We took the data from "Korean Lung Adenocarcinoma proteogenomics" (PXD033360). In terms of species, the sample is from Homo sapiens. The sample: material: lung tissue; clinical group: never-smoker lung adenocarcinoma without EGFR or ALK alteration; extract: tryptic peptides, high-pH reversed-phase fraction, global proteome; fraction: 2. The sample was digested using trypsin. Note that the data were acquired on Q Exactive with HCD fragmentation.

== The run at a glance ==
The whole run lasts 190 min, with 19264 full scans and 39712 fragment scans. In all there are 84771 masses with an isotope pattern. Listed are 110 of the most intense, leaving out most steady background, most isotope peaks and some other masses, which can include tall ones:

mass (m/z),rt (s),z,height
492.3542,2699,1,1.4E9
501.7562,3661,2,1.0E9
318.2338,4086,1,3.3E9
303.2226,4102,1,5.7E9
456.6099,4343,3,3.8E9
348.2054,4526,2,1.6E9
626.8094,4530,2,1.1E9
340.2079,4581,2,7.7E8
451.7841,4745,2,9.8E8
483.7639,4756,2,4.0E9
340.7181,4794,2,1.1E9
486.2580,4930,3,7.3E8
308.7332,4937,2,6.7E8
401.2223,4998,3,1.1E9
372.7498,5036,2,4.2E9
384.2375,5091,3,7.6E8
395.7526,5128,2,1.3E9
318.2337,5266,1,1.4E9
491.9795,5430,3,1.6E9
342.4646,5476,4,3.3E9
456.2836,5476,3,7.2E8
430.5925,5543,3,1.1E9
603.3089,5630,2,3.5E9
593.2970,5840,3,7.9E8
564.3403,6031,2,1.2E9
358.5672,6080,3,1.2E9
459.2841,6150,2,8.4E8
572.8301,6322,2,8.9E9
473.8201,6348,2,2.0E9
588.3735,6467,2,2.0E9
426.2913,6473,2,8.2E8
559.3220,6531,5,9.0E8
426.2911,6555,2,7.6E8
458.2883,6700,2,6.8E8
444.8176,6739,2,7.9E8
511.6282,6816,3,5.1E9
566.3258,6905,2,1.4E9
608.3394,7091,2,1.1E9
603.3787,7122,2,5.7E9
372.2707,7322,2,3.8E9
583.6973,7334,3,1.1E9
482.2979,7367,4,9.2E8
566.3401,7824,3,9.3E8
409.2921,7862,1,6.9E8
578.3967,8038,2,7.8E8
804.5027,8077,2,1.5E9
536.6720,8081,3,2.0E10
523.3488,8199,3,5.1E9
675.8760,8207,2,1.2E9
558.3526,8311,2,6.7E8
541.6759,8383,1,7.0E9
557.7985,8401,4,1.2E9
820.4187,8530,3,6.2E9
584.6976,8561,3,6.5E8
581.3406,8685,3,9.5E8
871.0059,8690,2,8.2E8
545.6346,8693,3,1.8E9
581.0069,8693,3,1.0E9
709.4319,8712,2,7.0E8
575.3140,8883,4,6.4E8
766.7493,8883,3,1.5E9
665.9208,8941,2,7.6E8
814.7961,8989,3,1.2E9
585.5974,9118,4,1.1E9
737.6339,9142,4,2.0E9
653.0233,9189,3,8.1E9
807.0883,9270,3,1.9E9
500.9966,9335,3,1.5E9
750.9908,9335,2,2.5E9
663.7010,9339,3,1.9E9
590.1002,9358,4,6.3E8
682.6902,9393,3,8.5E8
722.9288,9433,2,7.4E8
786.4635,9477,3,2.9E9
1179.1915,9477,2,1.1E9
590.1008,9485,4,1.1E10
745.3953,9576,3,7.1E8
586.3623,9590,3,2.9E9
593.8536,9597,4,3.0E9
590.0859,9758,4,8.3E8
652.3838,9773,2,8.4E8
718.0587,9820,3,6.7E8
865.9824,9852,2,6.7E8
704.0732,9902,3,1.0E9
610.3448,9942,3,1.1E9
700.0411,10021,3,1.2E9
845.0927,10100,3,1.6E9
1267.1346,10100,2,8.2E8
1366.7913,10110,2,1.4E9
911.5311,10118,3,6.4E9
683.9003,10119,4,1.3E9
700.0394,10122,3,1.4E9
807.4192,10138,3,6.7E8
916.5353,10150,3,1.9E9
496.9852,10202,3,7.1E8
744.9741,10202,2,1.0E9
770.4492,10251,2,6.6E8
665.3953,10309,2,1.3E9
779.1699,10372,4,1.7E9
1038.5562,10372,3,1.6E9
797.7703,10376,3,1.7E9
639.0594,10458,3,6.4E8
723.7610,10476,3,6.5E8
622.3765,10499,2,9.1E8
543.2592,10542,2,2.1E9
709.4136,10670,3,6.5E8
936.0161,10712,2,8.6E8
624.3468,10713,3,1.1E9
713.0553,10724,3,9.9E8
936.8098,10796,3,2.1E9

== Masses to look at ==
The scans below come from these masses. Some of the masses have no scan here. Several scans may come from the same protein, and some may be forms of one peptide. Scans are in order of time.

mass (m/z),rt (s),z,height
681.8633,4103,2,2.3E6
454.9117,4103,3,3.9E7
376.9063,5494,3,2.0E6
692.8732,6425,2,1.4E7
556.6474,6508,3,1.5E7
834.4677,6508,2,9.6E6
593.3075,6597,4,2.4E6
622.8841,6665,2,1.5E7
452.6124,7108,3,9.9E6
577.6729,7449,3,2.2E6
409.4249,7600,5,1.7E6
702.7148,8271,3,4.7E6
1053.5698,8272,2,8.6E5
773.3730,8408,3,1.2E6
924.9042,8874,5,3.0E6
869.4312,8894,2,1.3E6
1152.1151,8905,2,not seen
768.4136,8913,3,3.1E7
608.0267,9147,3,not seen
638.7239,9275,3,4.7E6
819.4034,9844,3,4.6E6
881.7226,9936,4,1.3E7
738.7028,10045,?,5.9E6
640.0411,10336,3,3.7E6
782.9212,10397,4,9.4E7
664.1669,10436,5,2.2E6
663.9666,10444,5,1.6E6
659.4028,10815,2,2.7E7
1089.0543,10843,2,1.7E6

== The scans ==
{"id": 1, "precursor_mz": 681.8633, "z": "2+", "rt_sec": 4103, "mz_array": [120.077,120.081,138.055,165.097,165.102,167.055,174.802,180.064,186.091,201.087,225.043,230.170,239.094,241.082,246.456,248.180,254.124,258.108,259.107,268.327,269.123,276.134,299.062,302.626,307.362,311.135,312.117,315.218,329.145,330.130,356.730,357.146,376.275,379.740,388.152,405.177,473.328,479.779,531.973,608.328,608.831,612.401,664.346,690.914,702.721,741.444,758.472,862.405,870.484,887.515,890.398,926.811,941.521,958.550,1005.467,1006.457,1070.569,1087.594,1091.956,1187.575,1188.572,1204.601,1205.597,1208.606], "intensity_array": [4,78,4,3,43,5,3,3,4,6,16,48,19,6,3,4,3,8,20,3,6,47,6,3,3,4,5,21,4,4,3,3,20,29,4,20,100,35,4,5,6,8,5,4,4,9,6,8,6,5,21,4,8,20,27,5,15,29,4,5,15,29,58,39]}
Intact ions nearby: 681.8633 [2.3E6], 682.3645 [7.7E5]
Interpretation: FQEAEERPK[TMT6plex]
P(correct): 0.99
Protein: Heat shock protein 105 kDa (HSPH1, Q92598)
Labelled peaks: y2 (473.33); Imm-F (120.08); tag ion (230.17); b2 (276.13); y6²⁺ (479.78); y7 (1087.59); y4²⁺ (379.74); b7 (890.40); b2-NH3 (259.11); y6 (958.55); b3 (405.18); y1 (376.28); y7-NH3 (1070.57); y4-NH3 (741.44); a7 (862.41); y3-NH3 (612.40); y6-NH3 (941.52); int QE (258.11); y5-NH3 (870.48); y8²⁺ 13C (608.83); y4 (758.47); int EA (201.09); int EAE-H2O (312.12); y5 (887.52); y8²⁺ (608.33); int EAE (330.13); int QEA-H2O (311.14); b3-NH3 (388.15); int QEA (329.15)

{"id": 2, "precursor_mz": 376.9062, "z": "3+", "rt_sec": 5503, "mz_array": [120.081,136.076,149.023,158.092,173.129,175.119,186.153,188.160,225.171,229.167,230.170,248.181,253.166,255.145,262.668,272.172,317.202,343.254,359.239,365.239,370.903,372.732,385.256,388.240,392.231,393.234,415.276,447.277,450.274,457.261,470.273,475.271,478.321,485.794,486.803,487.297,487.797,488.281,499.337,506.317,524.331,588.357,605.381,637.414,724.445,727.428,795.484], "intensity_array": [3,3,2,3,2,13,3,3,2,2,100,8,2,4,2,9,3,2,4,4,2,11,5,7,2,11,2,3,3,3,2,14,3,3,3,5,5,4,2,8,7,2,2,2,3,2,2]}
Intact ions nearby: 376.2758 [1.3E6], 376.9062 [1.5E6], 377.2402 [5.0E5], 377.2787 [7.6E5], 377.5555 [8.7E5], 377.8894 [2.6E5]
Interpretation: [TMT6plex]-SASIRIPR
P(correct): 0.99
Protein: Glutamine synthetase (GLUL, P15104)
Labelled peaks: tag ion (230.17); b3 (475.27); y1 (175.12); b5²⁺ (372.73); y2 (272.17); y4-NH3 (524.33); b2 (388.24); y3 (385.26); y2-NH3 (255.15); b1 (317.20); y1-NH3 (158.09); b3-H2O (457.26); y6-NH3 (724.45); a3 (447.28); b5-NH3 (727.43); y5-NH3 (637.41); y7-NH3 (795.48); parent-H2O³⁺ (370.90); b4 (588.36); y4-NH3²⁺ (262.67)

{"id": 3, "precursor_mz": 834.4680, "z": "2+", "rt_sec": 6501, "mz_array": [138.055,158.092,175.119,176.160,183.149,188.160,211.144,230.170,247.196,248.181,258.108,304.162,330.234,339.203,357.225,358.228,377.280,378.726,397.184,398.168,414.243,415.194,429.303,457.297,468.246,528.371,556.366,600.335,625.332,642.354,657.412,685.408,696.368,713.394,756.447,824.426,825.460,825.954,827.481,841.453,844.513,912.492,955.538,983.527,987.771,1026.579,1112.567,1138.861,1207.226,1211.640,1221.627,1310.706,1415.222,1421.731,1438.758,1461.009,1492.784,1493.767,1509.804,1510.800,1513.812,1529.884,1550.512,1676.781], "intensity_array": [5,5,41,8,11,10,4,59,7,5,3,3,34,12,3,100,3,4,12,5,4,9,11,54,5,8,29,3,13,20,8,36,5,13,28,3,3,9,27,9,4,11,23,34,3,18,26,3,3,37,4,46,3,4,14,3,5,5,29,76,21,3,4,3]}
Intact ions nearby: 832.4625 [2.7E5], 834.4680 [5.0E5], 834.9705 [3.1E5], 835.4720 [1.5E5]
Interpretation: [TMT6plex]-QVVEAAQAPIQER
P(correct): 0.99
Protein: Ladinin-1 (LAD1, O00515)
Labelled peaks: b1 (358.23); tag ion (230.17); b2 (457.30); y12 (1310.71); y1 (175.12); y11 (1211.64); b4 (685.41); y9 (983.53); a1 (330.23); b3 (556.37); b5 (756.45); b6 (827.48); y10 (1112.57); b7 (955.54); y5 (642.35); b8 (1026.58); y5-NH3 (625.33); y6 (713.39); int PIQ (339.20); y8 (912.49); int PI-CO (183.15); a2 (429.30); y7 (841.45); y3-NH3 (415.19); parent-NH3²⁺ (825.95); a3 (528.37); a4 (657.41); y1-NH3 (158.09); y6-NH3 (696.37); int PIQE (468.25); int PI (211.14); y7-NH3 (824.43); parent-H2O²⁺ (825.46); y2 (304.16); int QE (258.11)

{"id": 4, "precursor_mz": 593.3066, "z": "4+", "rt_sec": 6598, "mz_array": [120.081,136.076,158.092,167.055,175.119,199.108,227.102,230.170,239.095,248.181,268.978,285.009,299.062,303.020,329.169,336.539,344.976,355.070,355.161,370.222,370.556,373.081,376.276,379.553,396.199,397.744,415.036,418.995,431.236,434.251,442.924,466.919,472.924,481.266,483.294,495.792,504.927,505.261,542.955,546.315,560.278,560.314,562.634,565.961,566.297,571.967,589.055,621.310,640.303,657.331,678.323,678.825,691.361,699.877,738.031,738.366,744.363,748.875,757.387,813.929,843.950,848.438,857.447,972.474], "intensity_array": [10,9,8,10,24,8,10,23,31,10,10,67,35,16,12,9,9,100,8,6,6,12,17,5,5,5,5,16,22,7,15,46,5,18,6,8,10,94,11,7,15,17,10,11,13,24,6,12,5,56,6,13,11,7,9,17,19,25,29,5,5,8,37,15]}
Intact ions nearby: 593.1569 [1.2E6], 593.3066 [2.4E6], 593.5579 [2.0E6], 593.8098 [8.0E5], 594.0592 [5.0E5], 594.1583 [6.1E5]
Interpretation: no reliable match

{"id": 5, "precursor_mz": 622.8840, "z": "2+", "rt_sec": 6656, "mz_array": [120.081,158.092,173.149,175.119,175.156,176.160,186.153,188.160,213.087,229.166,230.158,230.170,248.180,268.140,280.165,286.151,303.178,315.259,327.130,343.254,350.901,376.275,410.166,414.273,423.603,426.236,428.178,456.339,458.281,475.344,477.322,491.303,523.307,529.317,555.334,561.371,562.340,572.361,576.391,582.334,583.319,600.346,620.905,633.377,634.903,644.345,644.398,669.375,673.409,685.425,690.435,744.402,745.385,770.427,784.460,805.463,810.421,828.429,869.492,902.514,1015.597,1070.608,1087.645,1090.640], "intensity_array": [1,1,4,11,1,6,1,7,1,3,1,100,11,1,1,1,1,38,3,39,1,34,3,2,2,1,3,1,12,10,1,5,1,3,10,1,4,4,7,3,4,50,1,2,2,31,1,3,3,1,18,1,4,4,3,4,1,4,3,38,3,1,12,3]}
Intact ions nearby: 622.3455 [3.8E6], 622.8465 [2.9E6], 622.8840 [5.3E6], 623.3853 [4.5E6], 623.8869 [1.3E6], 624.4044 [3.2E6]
Interpretation: [TMT6plex]-LPDNTVK[TMT6plex]
P(correct): 0.99
Protein: Ladinin-1 (LAD1, O00515)
Labelled peaks: tag ion (230.17); b1 (343.25); a1 (315.26); y6 (902.51); y1 (376.28); y4 (690.44); b3 (555.33); y2 (475.34); y3 (576.39); y5 (805.46); b5 (770.43); b4 (669.38); b6 (869.49); int PDN (327.13); y4-NH3 (673.41); int PDNT (428.18)

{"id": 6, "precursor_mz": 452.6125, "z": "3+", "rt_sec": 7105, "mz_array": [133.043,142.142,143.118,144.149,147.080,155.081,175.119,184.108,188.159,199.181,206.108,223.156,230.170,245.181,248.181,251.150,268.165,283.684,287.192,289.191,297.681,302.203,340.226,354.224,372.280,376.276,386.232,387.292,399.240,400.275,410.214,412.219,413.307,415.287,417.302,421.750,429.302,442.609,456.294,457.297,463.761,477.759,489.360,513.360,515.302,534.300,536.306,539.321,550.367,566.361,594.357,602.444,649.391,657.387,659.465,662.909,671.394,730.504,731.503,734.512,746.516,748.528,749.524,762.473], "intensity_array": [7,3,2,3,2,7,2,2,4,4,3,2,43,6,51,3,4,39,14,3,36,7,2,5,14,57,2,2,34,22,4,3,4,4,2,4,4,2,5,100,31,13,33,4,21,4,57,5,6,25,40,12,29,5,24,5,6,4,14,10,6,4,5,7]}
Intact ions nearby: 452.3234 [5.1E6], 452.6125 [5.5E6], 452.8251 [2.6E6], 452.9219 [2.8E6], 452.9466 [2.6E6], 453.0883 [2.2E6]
Interpretation: [TMT6plex]-GIGHLLC[Carbamidomethyl]K[TMT6plex]
P(correct): 0.99
Protein: D-glutamate cyclase, mitochondrial (DGLUCY, Q7Z3D6)
Labelled peaks: b3 (457.30); y1 (376.28); y2 (536.31); tag ion (230.17); b4 (594.36); b4²⁺ (297.68); y3 (649.39); a4 (566.36); b2 (400.28); a2 (372.28); b1 (287.19); Imm-C(cam) (133.04); y4 (762.47); b5²⁺ (354.22); a3 (429.30); int HL (251.15); int HL-CO (223.16)

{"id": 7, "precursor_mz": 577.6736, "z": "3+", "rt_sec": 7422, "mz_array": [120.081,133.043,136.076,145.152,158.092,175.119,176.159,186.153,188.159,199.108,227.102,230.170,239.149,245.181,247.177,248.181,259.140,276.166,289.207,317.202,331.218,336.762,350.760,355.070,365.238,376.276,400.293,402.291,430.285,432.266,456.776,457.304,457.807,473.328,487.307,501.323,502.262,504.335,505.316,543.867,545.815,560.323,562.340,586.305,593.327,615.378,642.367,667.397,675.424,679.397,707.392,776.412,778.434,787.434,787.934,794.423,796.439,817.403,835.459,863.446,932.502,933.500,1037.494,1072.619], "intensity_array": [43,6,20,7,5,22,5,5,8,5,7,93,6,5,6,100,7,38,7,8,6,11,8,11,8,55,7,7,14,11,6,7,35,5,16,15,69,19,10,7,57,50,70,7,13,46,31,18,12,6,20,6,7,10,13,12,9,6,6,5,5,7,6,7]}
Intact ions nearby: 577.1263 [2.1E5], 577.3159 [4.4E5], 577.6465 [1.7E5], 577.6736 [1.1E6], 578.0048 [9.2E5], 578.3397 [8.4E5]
Interpretation: [TMT6plex]-K[TMT6plex]LVDSLDPETR
P(correct): 0.99
Protein: Mitochondrial intermediate peptidase (MIPEP, Q99797)
Labelled peaks: tag ion (230.17); y4 (502.26); b7²⁺ (615.38); y2 (276.17); b4²⁺ (457.81); y1 (175.12); b5²⁺ (501.32); b2²⁺ (350.76); y2-NH3 (259.14); b3²⁺ (400.29); y7 (817.40); y1-NH3 (158.09)
Another precursor seems to contribute: [TMT6plex]-TTQFSC[Carbamidomethyl]TLGEK[TMT6plex] (3+, m/z 577.31): y1 (376.28); b2 (432.27); y2 (505.32); b3 (560.32); y3 (562.34); y4 (675.42); b4 (707.39); b5 (794.42)

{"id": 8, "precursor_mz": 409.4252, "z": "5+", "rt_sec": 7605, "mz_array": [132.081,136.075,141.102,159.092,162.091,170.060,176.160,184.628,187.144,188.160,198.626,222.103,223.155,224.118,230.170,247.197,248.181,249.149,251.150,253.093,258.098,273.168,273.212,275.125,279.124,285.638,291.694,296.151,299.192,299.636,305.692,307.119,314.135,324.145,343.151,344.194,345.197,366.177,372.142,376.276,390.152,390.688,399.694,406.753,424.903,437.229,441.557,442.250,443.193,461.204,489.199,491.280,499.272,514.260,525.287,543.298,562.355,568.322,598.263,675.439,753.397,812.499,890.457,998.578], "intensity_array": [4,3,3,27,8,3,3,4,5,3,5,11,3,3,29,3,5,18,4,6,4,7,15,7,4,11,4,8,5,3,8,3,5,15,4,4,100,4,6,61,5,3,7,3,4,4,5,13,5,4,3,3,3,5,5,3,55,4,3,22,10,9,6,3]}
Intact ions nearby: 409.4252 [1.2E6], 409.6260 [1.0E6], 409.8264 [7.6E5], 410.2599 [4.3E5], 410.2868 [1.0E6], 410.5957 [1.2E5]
Interpretation: [TMT6plex]-DPTLDHHWHLWK[TMT6plex]
P(correct): 0.99
Protein: Cathepsin S (CTSS, P25774)
Labelled peaks: b1 (345.20); y1 (376.28); y2 (562.36); tag ion (230.17); Imm-W (159.09); y3 (675.44); int HW (324.15); b2 (442.25); b5-H2O (753.40); y4 (812.50); int HW-CO (296.15); int HH (275.13); y2-NH3²⁺ (273.17); int DH (253.09); b6-H2O (890.46); b3-H2O (525.29); int DHH (390.15); b7-H2O²⁺ (514.26); y7³⁺ (424.90); int HHW (461.20); int WHL (437.23); int LDH (366.18); int HL (251.15); y6²⁺ (568.32); y5-NH3²⁺ (491.28); int HHWH (598.26); int HL-CO (223.16); b3 (543.30); y5 (998.58); y4²⁺ (406.75)

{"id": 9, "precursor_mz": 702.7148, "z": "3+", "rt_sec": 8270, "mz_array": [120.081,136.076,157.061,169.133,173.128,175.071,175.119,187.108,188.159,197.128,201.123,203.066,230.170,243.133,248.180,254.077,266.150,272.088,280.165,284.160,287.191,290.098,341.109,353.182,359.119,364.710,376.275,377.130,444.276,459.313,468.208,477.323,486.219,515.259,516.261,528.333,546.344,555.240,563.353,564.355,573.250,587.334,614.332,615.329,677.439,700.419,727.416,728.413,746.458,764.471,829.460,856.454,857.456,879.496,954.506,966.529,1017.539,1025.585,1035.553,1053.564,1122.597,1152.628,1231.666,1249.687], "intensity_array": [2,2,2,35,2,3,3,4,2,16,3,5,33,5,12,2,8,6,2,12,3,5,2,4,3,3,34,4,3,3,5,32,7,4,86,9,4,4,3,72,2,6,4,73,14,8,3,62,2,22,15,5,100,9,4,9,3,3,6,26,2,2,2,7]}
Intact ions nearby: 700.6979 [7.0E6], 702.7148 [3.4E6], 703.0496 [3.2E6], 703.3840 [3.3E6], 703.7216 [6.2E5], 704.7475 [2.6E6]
Interpretation: [TMT6plex]-GGGDVLEPVSSDSLSTK[TMT6plex]
P(correct): 0.99
Protein: WD repeat-containing protein 44 (WDR44, Q5JSH3)
Labelled peaks: b7 (857.46); b4 (516.26); b5 (615.33); y3 (564.36); b6 (728.41); int PV-CO (169.13); y1 (376.28); tag ion (230.17); y2 (477.32); parent²⁺ (1053.56); y5 (764.47); int PV (197.13); a7 (829.46); y4 (677.44); int PVS (284.16); y6 (879.50); y7 (966.53); int PVS-H2O (266.15); a6 (700.42); y10 (1249.69); int PVSSD (486.22); a5 (587.33); int SSD-H2O (272.09); int SSD (290.10); int LE (243.13); int SD (203.07); y3-H2O (546.34); b8 (954.51); int SSDS (377.13); int VS (187.11); y2-H2O (459.31); int SL (201.12); int SS (175.07); b1 (287.19); int PVSSDS (573.25); int SS-H2O (157.06); y5-H2O (746.46); int SL-CO (173.13); y9 (1152.63); y10-H2O (1231.67); b10-H2O (1122.60)

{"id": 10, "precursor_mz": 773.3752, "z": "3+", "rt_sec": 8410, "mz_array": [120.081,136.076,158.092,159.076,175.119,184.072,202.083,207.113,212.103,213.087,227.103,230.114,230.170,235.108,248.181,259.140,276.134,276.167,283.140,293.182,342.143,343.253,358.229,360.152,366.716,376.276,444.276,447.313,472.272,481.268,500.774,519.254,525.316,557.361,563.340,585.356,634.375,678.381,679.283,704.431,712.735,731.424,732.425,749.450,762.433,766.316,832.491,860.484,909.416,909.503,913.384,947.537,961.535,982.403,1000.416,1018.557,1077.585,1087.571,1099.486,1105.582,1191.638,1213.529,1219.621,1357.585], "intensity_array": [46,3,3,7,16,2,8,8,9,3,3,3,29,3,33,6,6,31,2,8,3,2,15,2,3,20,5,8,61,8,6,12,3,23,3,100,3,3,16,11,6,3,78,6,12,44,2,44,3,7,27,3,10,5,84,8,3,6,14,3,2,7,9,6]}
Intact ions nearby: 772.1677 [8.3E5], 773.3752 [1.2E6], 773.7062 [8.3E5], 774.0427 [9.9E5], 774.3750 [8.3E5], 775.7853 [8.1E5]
Interpretation: [TMT6plex]-QNLFQTGSNVSFSC[Carbamidomethyl]GGETR
P(correct): 0.99
Protein: Oxysterol-binding protein-related protein 3 (OSBPL3, Q9H4L5)
Labelled peaks: b3 (585.36); y9 (1000.42); b4 (732.43); b2 (472.27); Imm-F (120.08); y7 (766.32); b5 (860.48); y2 (276.17); tag ion (230.17); y8 (913.38); a3 (557.36); y6 (679.28); y1 (175.12); b1 (358.23); y10 (1099.49); y5 (519.25); a4 (704.43); b6 (961.54); int QT-H2O (212.10); b9 (1219.62); int SF-CO (207.11); b7 (1018.56); int SN (202.08); int TG (159.08); y11 (1213.53); y2-NH3 (259.14); int FQ (276.13); b8-H2O (1087.57); y13 (1357.59); y9-H2O (982.40); a2 (444.28); int SF (235.11); b8 (1105.58); y1-NH3 (158.09); int QT (230.11); a8 (1077.59); a9 (1191.64); a5 (832.49); int TGSN (360.15); int SN-H2O (184.07)
Another precursor seems to contribute: [TMT6plex]-LYGAQFHPEVGLTENGK[TMT6plex] (3+, m/z 773.42): y1 (376.28); b3 (563.34); b4 (634.38); b5 (762.43); b6 (909.50); y7 (947.54)

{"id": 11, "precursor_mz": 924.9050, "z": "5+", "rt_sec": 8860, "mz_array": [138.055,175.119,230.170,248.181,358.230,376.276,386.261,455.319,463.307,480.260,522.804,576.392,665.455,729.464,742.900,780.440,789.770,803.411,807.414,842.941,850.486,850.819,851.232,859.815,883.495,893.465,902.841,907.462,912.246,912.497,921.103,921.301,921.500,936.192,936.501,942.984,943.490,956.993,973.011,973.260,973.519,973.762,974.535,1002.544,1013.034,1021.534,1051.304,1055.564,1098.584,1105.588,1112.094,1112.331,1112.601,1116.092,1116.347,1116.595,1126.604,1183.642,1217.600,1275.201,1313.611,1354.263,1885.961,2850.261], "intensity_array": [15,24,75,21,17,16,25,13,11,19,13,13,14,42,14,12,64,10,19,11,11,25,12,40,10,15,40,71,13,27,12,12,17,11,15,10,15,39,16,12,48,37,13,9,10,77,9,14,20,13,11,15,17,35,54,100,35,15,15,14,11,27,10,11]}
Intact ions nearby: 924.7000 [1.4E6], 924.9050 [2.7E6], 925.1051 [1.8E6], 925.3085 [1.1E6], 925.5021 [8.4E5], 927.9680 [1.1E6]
Interpretation: [TMT6plex]-QASASERLPSVEEAEVPK[TMT6plex]PLPPASK[TMT6plex]DEDEDIQSILR picked at isotope +2
P(correct): 0.90
Protein: Ladinin-1 (LAD1, O00515)
Labelled peaks: y16²⁺ (1021.53); tag ion (230.17); b15²⁺ (907.46); b18³⁺ (789.77); y15²⁺ 13C (973.52); y6 (729.46); y20³⁺ (902.84); b20³⁺ (859.82); b16²⁺ (956.99); y18²⁺ (1126.60); y1 (175.12); b13²⁺ (807.41); b7²⁺ (480.26); parent-NH3⁵⁺ 13C2 (921.50); b1 (358.23); y15²⁺ (973.01); y10 (1217.60); b12²⁺ (742.90); int PK[TMT6plex]PL (665.46); b8-NH3 (1055.56); int PK[TMT6plex] (455.32); parent-NH3⁵⁺ (921.10); parent-NH3⁵⁺ 13C (921.30); b14²⁺ (842.94); b6 (803.41)

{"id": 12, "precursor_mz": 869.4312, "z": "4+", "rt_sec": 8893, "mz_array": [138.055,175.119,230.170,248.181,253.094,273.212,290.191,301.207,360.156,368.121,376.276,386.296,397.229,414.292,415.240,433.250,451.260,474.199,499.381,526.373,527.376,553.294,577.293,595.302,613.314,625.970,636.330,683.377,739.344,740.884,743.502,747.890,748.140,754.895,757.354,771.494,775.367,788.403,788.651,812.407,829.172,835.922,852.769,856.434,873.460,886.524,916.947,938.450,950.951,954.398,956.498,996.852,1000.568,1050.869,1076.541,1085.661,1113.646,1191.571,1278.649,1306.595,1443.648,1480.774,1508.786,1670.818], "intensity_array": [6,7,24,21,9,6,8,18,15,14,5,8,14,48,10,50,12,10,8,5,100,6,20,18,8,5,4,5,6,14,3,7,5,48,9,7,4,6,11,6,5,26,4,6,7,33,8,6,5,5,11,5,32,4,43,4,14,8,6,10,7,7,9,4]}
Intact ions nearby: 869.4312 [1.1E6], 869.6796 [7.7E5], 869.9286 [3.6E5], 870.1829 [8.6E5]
Interpretation: not identified

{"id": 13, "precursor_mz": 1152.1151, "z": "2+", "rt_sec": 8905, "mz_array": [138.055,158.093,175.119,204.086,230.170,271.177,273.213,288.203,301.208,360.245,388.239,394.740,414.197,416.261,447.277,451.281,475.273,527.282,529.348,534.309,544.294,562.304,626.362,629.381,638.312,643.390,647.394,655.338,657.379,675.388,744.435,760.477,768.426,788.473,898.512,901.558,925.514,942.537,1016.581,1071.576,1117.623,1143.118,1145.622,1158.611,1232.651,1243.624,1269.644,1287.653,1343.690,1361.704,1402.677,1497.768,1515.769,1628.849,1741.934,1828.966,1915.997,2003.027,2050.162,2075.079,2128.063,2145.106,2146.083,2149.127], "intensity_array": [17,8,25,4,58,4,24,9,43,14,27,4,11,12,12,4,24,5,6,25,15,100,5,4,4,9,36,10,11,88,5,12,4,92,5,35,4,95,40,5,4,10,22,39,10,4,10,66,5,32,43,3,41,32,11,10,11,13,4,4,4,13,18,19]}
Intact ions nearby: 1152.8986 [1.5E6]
Interpretation: [TMT6plex]-ASSSILIDESEPTTNIQIR
P(correct): 0.99
Protein: NSFL1 cofactor p47 (NSFL1C, Q9UNZ2)
Labelled peaks: b4 (562.30); y8 (942.54); b6 (788.47); b5 (675.39); y11 (1287.65); tag ion (230.17); y12 (1402.68); b1 (301.21); y13 (1515.77); b8 (1016.58); y10 (1158.61); a5 (647.39); b7 (901.56); b11 (1361.70); y14 (1628.85); b2 (388.24); y1 (175.12); a4 (534.31); b3 (475.27); a1 (273.21); b9 (1145.62); b4-H2O (544.29); a2 (360.25); y18 (2003.03); y3 (416.26); a6 (760.48); a3 (447.28); y17 (1916.00); y15 (1741.93); int PTTN (414.20); b5-H2O (657.38); y16 (1828.97); y11-H2O (1269.64); parent-H2O²⁺ (1143.12); b10 (1232.65); int PTTNIQ (655.34); y5 (643.39); y2 (288.20); y1-NH3 (158.09); y4 (529.35); b11-H2O (1343.69); y5-NH3 (626.36); y9 (1071.58); int PTTNI (527.28); y6 (744.44); a9 (1117.62); y8-NH3 (925.51); y2-NH3 (271.18)

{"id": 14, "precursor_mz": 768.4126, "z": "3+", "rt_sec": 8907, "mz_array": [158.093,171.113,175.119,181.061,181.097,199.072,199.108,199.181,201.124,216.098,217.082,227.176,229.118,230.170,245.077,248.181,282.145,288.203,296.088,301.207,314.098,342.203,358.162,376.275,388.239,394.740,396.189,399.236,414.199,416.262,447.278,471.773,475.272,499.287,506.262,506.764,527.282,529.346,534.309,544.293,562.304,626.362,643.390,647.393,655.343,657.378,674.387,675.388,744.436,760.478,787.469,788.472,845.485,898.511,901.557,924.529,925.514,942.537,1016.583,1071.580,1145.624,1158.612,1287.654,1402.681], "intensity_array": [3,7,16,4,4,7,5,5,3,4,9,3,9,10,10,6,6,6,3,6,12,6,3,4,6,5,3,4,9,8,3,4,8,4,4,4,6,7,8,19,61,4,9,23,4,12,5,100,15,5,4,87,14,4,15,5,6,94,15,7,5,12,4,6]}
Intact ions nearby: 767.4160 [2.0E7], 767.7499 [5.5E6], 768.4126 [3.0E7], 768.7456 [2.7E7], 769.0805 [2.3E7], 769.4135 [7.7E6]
The same neutral mass as scan 13, in a different charge state and at about the same time. Recurring here: scan 13's y4, y5, y6, y8, y9, y10, y11 and y12.
Interpretation: [TMT6plex]-ASSSILIDESEPTTNIQIR
P(correct): 0.99
Protein: NSFL1 cofactor p47 (NSFL1C, Q9UNZ2)
Labelled peaks: b5 (675.39); y8 (942.54); b6 (788.47); b4 (562.30); a5 (647.39); b4-H2O (544.29); y1 (175.12); b8 (1016.58); y6 (744.44); b7 (901.56); y7 (845.49); b5-H2O (657.38); y10 (1158.61); tag ion (230.17); int DE (245.08); int ID (229.12); int PTTN (414.20); y5 (643.39); int ES (217.08); y3 (416.26); a4 (534.31); b3 (475.27); int ES-H2O (199.07); int PT-CO (171.11); y4 (529.35); y9 (1071.58); b2 (388.24); y2 (288.20); int LID (342.20); b1 (301.21); y12 (1402.68); y8-NH3 (925.51); int PTTNI (527.28); int IL-CO (199.18); int PT (199.11); b9 (1145.62); a6 (760.48); y8-H2O (924.53); y11 (1287.65); int TN (216.10); int PT-H2O (181.10); y3-NH3 (399.24); y5-NH3 (626.36); int PTTNIQ (655.34); y8²⁺ (471.77); int IDE (358.16); int IL (227.18); y1-NH3 (158.09); a3 (447.28); int SI (201.12)

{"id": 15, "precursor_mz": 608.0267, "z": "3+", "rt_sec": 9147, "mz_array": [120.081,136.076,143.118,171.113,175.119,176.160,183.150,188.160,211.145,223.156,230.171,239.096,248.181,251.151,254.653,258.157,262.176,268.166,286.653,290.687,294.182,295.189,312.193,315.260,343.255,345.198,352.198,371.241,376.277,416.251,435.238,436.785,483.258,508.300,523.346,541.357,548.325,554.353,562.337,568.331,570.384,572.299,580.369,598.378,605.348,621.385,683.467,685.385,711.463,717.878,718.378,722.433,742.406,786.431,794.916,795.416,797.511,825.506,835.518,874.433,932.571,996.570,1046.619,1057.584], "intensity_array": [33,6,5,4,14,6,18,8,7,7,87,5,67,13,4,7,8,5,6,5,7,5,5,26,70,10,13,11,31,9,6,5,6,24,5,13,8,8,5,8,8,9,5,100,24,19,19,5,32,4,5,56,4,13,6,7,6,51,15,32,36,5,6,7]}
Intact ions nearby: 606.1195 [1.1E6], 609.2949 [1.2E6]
Interpretation: [TMT6plex]-LPTGINPLTLHIM[Oxidation]R picked at isotope +1
P(correct): 0.99
Protein: WD repeat-containing protein 44 (WDR44, Q5JSH3)
Labelled peaks: b4 (598.38); tag ion (230.17); b1 (343.26); y6-CH4SO (722.43); b6 (825.51); y8-CH4SO (932.57); b5 (711.46); a1 (315.26); y4-CH4SO (508.30); y5-CH4SO (621.39); a5 (683.47); y7-CH4SO (835.52); y1 (175.12); b3 (541.36); y6 (786.43); int TLH (352.20); y3-CH4SO (371.24); y4 (572.30); a4 (570.38); y2-CH4SO (258.16); int PLT-H2O (294.18); y9-CH4SO (1046.62); y3 (435.24); int PTGIN (483.26); a6 (797.51); y4²⁺ (286.65); b4-H2O (580.37); y5 (685.39); int PLT (312.19); b3-H2O (523.35); int PLTLH (562.34); y8 (996.57); y4-CH4SO²⁺ (254.65)

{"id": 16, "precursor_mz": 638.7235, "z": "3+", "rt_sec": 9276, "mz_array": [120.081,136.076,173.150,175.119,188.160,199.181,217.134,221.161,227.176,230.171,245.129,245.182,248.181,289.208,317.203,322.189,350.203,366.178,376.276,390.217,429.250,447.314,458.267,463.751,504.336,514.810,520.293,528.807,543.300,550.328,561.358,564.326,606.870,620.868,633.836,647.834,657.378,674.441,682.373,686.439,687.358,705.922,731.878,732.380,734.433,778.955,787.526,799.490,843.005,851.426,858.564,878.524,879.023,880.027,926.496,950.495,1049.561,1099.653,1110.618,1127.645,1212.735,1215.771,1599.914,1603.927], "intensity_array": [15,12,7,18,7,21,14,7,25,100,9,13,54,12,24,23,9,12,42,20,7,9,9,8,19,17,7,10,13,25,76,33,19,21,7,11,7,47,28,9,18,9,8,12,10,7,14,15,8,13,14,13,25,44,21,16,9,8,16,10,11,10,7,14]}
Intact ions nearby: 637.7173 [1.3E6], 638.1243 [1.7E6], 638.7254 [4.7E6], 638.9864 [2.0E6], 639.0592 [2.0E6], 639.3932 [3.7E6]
Interpretation: [TMT6plex]-SPERPFLAILGGAK[TMT6plex]
P(correct): 0.99
Protein: Phosphoglycerate kinase 1 (PGK1, P00558)
Labelled peaks: tag ion (230.17); y4 (561.36); y5 (674.44); y1 (376.28); b8²⁺ (564.33); b4-NH3 (682.37); int IL (227.18); b1 (317.20); b6-NH3 (926.50); b9²⁺ (620.87); int IL-CO (199.18); b5-NH3²⁺ (390.22); y3 (504.34); b8-NH3 (1110.62); y13²⁺ (799.49); Imm-F (120.08); y6 (787.53); int PF-CO (217.13); y7 (858.56); b3 (543.30); a1 (289.21); b12²⁺ (734.43); b8 (1127.65); y10 (1215.77); b7²⁺ (528.81); b4²⁺ (350.20); y2 (447.31); b11²⁺ (705.92); int PF (245.13); y11²⁺ (686.44); a8 (1099.65); b6-NH3²⁺ (463.75); b7-NH3²⁺ (520.29); int PFLA (429.25)

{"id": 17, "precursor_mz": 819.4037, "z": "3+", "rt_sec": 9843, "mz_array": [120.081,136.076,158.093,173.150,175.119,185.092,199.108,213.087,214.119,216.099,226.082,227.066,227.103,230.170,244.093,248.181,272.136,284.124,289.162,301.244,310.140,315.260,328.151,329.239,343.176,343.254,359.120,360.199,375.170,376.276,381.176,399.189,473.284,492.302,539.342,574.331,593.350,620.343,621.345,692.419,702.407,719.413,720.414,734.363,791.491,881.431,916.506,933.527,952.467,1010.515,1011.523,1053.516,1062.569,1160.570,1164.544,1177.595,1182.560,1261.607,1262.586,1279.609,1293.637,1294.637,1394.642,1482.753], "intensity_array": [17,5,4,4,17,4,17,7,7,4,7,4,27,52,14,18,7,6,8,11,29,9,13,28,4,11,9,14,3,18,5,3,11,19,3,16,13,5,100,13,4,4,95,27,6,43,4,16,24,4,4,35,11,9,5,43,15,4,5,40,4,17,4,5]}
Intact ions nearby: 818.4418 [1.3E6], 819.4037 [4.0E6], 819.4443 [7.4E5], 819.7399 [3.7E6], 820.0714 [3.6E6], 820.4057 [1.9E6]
Interpretation: [TMT6plex]-VYEVVNEDPETAFC[Carbamidomethyl]TLANR
P(correct): 0.99
Protein: Ubiquitin carboxyl-terminal hydrolase 16 (USP16, Q9Y5T5)
Labelled peaks: b3 (621.35); b4 (720.41); tag ion (230.17); y7 (881.43); b8 (1177.60); y11 (1279.61); y9 (1053.52); int PET-H2O (310.14); b1 (329.24); y6 (734.36); int PE (227.10); y8 (952.47); b2 (492.30); int PE-CO (199.11); Imm-F (120.08); y1 (175.12); b6 (933.53); y5 (574.33); y10 (1182.56); y3 (360.20); int NE (244.09); int PET (328.15); a4 (692.42); a3 (593.35); a1 (301.24); y4 (473.28); b7 (1062.57); int NED (359.12); b8-NH3 (1160.57); y2 (289.16); y2-NH3 (272.14); int VN (214.12); int DP (213.09); int NE-H2O (226.08); Imm-Y (136.08); y10-H2O (1164.54); y11-NH3 (1262.59); y1-NH3 (158.09); b6-NH3 (916.51); y3-NH3 (343.18); int DP-CO (185.09); y11-H2O (1261.61); int NE-CO (216.10); b4-H2O (702.41); y12 (1394.64); int C[Carbamidomethyl]TL (375.17); int PETA (399.19)

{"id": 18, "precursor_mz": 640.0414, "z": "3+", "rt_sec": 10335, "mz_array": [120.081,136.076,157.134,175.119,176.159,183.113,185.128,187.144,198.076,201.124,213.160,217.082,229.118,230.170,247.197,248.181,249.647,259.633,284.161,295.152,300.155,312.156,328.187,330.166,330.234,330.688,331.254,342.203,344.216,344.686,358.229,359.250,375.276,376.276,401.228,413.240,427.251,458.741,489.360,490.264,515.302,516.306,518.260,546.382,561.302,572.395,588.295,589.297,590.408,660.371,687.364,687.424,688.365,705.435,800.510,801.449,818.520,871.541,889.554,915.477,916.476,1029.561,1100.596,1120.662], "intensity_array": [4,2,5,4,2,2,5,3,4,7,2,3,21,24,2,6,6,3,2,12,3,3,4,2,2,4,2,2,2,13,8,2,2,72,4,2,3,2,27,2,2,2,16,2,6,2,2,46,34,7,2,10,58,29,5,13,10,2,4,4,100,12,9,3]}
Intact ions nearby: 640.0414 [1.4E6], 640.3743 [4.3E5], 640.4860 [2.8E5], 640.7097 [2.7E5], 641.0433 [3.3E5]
Interpretation: [TMT6plex]-QC[Carbamidomethyl]AVLDLALDTIK[TMT6plex]
P(correct): 0.99
Protein: Protein unc-13 homolog B (UNC13B, O14795)
Labelled peaks: b6 (916.48); y1 (376.28); b4 (688.37); b3 (589.30); y3 (590.41); y4 (705.44); y2 (489.36); tag ion (230.17); int LD (229.12); b2 (518.26); b5 (801.45); b7 (1029.56); y5 (818.52); y4-H2O (687.42); b8 (1100.60); b1 (358.23); int LD-CO (201.12); a4 (660.37); a3 (561.30); y5-H2O (800.51); int LA-CO (157.13); int LA (185.13); int VLD (328.19); y6 (889.55); int DLA (300.16); int LDT-H2O (312.16); int DT (217.08); a2 (490.26); int LDT (330.17); y1-NH3 (359.25); a1 (330.23); y6-H2O (871.54); int LDL (342.20); y3-H2O (572.40); y4-H2O²⁺ (344.22); int LDLA (413.24); int VL (213.16)

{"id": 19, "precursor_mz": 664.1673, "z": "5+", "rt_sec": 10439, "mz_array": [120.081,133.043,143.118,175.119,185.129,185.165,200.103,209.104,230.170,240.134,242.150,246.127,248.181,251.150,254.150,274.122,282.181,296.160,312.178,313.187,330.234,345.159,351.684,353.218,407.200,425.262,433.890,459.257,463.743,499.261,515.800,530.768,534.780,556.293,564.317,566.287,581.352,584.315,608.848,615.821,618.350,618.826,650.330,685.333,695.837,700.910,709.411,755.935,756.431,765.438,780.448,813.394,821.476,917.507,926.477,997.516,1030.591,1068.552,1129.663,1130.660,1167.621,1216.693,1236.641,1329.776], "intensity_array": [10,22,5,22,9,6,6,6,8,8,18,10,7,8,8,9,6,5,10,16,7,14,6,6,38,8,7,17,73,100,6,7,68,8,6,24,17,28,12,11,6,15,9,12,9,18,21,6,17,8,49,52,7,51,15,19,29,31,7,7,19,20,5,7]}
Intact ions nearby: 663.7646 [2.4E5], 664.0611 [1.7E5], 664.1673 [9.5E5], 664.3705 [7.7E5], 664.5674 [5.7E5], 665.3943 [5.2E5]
Interpretation: [TMT6plex]-M[Oxidation]NEEQIAAVC[Carbamidomethyl]LAVLQALSVLHAQGVIHR picked at isotope +1
P(correct): 0.85
Protein: Serine/threonine-protein kinase PAK 4 (PAK4, O96013)
Labelled peaks: b5-CH4SO (813.39); y8 (917.51); y7 (780.45); b8-CH4SO (1068.55); y9 (1030.59); Imm-C(cam) (133.04); y1 (175.12); y6 (709.41); y11 (1216.69); b9-CH4SO (1167.62); b7-CH4SO (997.52); int AAV (242.15); y13²⁺ (700.91); y8²⁺ (459.26); y14-NH3²⁺ (756.43); y5 (581.35); int QIA (313.19); b6-CH4SO (926.48); int C[Carbamidomethyl]LA (345.16); y11²⁺ (608.85); b4-CH4SO (685.33); y2 (312.18); y3 (425.26); b3-CH4SO (556.29); tag ion (230.17); y15²⁺ (821.48); y12 (1329.78); y10 13C (1130.66); y10 (1129.66); y14-H2O²⁺ (755.94); y9²⁺ (515.80)

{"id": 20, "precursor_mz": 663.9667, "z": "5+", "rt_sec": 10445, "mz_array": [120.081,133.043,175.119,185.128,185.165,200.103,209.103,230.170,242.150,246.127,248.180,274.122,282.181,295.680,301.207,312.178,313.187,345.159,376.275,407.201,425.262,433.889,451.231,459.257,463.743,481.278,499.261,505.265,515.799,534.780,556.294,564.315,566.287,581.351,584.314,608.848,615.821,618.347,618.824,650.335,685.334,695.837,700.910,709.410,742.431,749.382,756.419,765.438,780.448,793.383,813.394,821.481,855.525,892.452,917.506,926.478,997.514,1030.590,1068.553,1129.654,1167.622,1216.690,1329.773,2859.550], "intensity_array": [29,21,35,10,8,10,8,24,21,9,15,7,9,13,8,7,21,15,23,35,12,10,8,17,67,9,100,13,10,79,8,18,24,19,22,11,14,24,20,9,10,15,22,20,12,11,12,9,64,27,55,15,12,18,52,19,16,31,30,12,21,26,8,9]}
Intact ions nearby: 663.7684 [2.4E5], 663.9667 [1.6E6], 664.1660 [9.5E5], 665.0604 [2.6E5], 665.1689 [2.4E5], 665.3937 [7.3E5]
Interpretation: [TMT6plex]-M[Oxidation]NEEQIAAVC[Carbamidomethyl]LAVLQALSVLHAQGVIHR
P(correct): 0.90
Protein: Serine/threonine-protein kinase PAK 4 (PAK4, O96013)
Labelled peaks: y7 (780.45); b5-CH4SO (813.39); y8 (917.51); y1 (175.12); y9 (1030.59); b8-CH4SO (1068.55); y11 (1216.69); tag ion (230.17); y13²⁺ (700.91); b9-CH4SO (1167.62); Imm-C(cam) (133.04); int QIA (313.19); int AAV (242.15); y6 (709.41); y5 (581.35); b6-CH4SO (926.48); y8²⁺ (459.26); b7-CH4SO (997.51); int C[Carbamidomethyl]LA (345.16); y15²⁺ (821.48); y3 (425.26); y14-NH3²⁺ (756.42); y10 (1129.65); y11²⁺ (608.85); b4-CH4SO (685.33); y9²⁺ (515.80); b3-CH4SO (556.29); y12 (1329.77); y2 (312.18)

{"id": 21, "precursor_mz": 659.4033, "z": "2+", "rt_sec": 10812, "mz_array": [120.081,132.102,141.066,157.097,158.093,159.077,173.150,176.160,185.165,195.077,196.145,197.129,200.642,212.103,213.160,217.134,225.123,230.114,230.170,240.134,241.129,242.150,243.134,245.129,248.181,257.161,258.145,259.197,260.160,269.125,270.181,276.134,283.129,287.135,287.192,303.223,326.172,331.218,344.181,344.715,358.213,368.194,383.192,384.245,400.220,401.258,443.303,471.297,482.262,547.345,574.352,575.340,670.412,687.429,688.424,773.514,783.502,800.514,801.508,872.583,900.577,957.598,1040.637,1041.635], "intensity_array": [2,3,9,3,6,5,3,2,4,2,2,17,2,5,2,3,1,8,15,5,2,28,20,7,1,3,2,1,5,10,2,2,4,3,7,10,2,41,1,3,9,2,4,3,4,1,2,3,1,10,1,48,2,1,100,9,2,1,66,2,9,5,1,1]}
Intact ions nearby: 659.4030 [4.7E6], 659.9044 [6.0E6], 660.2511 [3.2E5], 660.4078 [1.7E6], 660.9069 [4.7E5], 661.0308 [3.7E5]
Interpretation: [TMT6plex]-TPFLLVGTQI
P(correct): 0.99
Protein: Cell division control protein 42 homolog (CDC42, P60953)
Labelled peaks: b4 (688.42); b5 (801.51); b3 (575.34); b1 (331.22); y2-H2O (242.15); y2-NH3 (243.13); tag ion (230.17); a3 (547.35); int GTQ-H2O (269.13); a1 (303.22); a5 (773.51); b6 (900.58); int PFL (358.21); int GT-H2O (141.07); int TQ (230.11); int PF (245.13); int GT (159.08); b7 (957.60); int VGT-H2O (240.13); int TQ-H2O (212.10); y2 (260.16); y4-H2O (400.22); int LV-CO (185.17); int PF-CO (217.13); int PFLL (471.30); int VG (157.10); y1 (132.10); int GTQ (287.14); int LV (213.16); a6 (872.58); Imm-F (120.08); int LVG (270.18); b4-H2O (670.41); b5-H2O (783.50); int VGT (258.15); b8-H2O 13C (1041.64); y3-NH3 (344.18); b8-H2O (1040.64)

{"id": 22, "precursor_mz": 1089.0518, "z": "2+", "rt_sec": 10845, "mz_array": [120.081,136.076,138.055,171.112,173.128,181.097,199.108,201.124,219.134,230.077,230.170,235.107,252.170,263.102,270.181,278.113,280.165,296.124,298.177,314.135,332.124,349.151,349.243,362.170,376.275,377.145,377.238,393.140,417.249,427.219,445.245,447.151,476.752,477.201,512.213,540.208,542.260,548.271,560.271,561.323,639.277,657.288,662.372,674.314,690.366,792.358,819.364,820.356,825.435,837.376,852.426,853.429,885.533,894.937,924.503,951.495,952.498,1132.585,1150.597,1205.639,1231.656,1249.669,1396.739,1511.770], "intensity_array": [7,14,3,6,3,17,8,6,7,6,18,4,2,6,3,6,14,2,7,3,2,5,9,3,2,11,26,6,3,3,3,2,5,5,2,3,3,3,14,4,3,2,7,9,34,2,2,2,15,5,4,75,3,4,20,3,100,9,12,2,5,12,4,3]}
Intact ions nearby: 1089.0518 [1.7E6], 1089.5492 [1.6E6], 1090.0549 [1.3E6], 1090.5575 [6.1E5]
Interpretation: [TMT6plex]-FPSEYVPTVFDNYAVTV
P(correct): 0.99
Protein: Cell division control protein 42 homolog (CDC42, P60953)
Labelled peaks: b6 (952.50); b5 (853.43); b4 (690.37); b1 (377.24); a6 (924.50); tag ion (230.17); int PT-H2O (181.10); a5 (825.44); int VPT-H2O (280.17); int PTVFD (560.27); Imm-Y (136.08); b9 (1249.67); b8 (1150.60); int FDN (377.15); b8-H2O (1132.59); a1 (349.24); int PTVFDN (674.31); int PT (199.11); Imm-F (120.08); y2 (219.13); int VPT (298.18); a4 (662.37); int FD (263.10); int NY (278.11); y2-H2O (201.12); int DN (230.08); int DNY (393.14); int AV (171.11); int NYA (349.15); b9-H2O (1231.66); int PSEY (477.20); int YA (235.11); b3 (561.32); b10 (1396.74); b11 (1511.77); int FDNY (540.21); int PTVF (445.25); int PSE (314.14); int VFD (362.17); int PSE-H2O (296.12)

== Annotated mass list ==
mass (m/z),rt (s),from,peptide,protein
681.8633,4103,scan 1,FQEAEERPK[TMT6plex],HSPH1
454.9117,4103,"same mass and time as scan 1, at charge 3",FQEAEERPK[TMT6plex],HSPH1
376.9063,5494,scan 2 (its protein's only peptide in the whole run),[TMT6plex]-SASIRIPR,GLUL (rests on one peptide)
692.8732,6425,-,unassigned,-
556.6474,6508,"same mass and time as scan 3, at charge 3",[TMT6plex]-QVVEAAQAPIQER,LAD1
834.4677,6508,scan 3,[TMT6plex]-QVVEAAQAPIQER,LAD1
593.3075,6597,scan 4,unassigned,-
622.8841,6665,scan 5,[TMT6plex]-LPDNTVK[TMT6plex],LAD1
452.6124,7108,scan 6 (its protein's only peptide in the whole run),[TMT6plex]-GIGHLLC[Carbamidomethyl]K[TMT6plex],DGLUCY (rests on one peptide)
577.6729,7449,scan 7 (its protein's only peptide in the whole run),[TMT6plex]-K[TMT6plex]LVDSLDPETR,MIPEP (rests on one peptide)
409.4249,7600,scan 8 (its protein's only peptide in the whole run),[TMT6plex]-DPTLDHHWHLWK[TMT6plex],CTSS (rests on one peptide)
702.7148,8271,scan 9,[TMT6plex]-GGGDVLEPVSSDSLSTK[TMT6plex],WDR44
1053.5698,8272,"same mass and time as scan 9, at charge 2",[TMT6plex]-GGGDVLEPVSSDSLSTK[TMT6plex],WDR44
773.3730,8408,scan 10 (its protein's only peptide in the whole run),[TMT6plex]-QNLFQTGSNVSFSC[Carbamidomethyl]GGETR,OSBPL3 (rests on one peptide)
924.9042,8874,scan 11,[TMT6plex]-QASASERLPSVEEAEVPK[TMT6plex]PLPPASK[TMT6plex]DEDEDIQSILR picked at isotope +2,LAD1
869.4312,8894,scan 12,unassigned,-
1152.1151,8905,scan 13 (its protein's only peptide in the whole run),[TMT6plex]-ASSSILIDESEPTTNIQIR,NSFL1C (rests on one peptide)
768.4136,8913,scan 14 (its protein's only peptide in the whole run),[TMT6plex]-ASSSILIDESEPTTNIQIR,NSFL1C (rests on one peptide)
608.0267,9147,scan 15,[TMT6plex]-LPTGINPLTLHIM[Oxidation]R picked at isotope +1,WDR44
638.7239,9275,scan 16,[TMT6plex]-SPERPFLAILGGAK[TMT6plex],PGK1
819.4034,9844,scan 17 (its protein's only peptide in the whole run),[TMT6plex]-VYEVVNEDPETAFC[Carbamidomethyl]TLANR,USP16 (rests on one peptide)
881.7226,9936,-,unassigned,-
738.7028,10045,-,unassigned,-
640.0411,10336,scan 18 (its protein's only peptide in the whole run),[TMT6plex]-QC[Carbamidomethyl]AVLDLALDTIK[TMT6plex],UNC13B (rests on one peptide)
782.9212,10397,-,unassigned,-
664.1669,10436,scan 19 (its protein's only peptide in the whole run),[TMT6plex]-M[Oxidation]NEEQIAAVC[Carbamidomethyl]LAVLQALSVLHAQGVIHR picked at isotope +1,PAK4 (rests on one peptide)
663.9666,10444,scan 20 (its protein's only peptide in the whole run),[TMT6plex]-M[Oxidation]NEEQIAAVC[Carbamidomethyl]LAVLQALSVLHAQGVIHR,PAK4 (rests on one peptide)
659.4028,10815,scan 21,[TMT6plex]-TPFLLVGTQI,CDC42
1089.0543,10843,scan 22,[TMT6plex]-FPSEYVPTVFDNYAVTV,CDC42

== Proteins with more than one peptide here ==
- Scans 3, 5 and 11: 3 peptides of Ladinin-1 (LAD1, O00515). These scans cover residues 55-90, 100-112 and 397-403 of its 517 residues.
- Scans 9 and 15: 2 peptides of WD repeat-containing protein 44 (WDR44, Q5JSH3). These scans cover residues 185-201 and 377-390 of its 913 residues.
- Scans 21 and 22: 2 peptides of Cell division control protein 42 homolog (CDC42, P60953). These scans cover residues 28-44 and 108-117 of its 191 residues.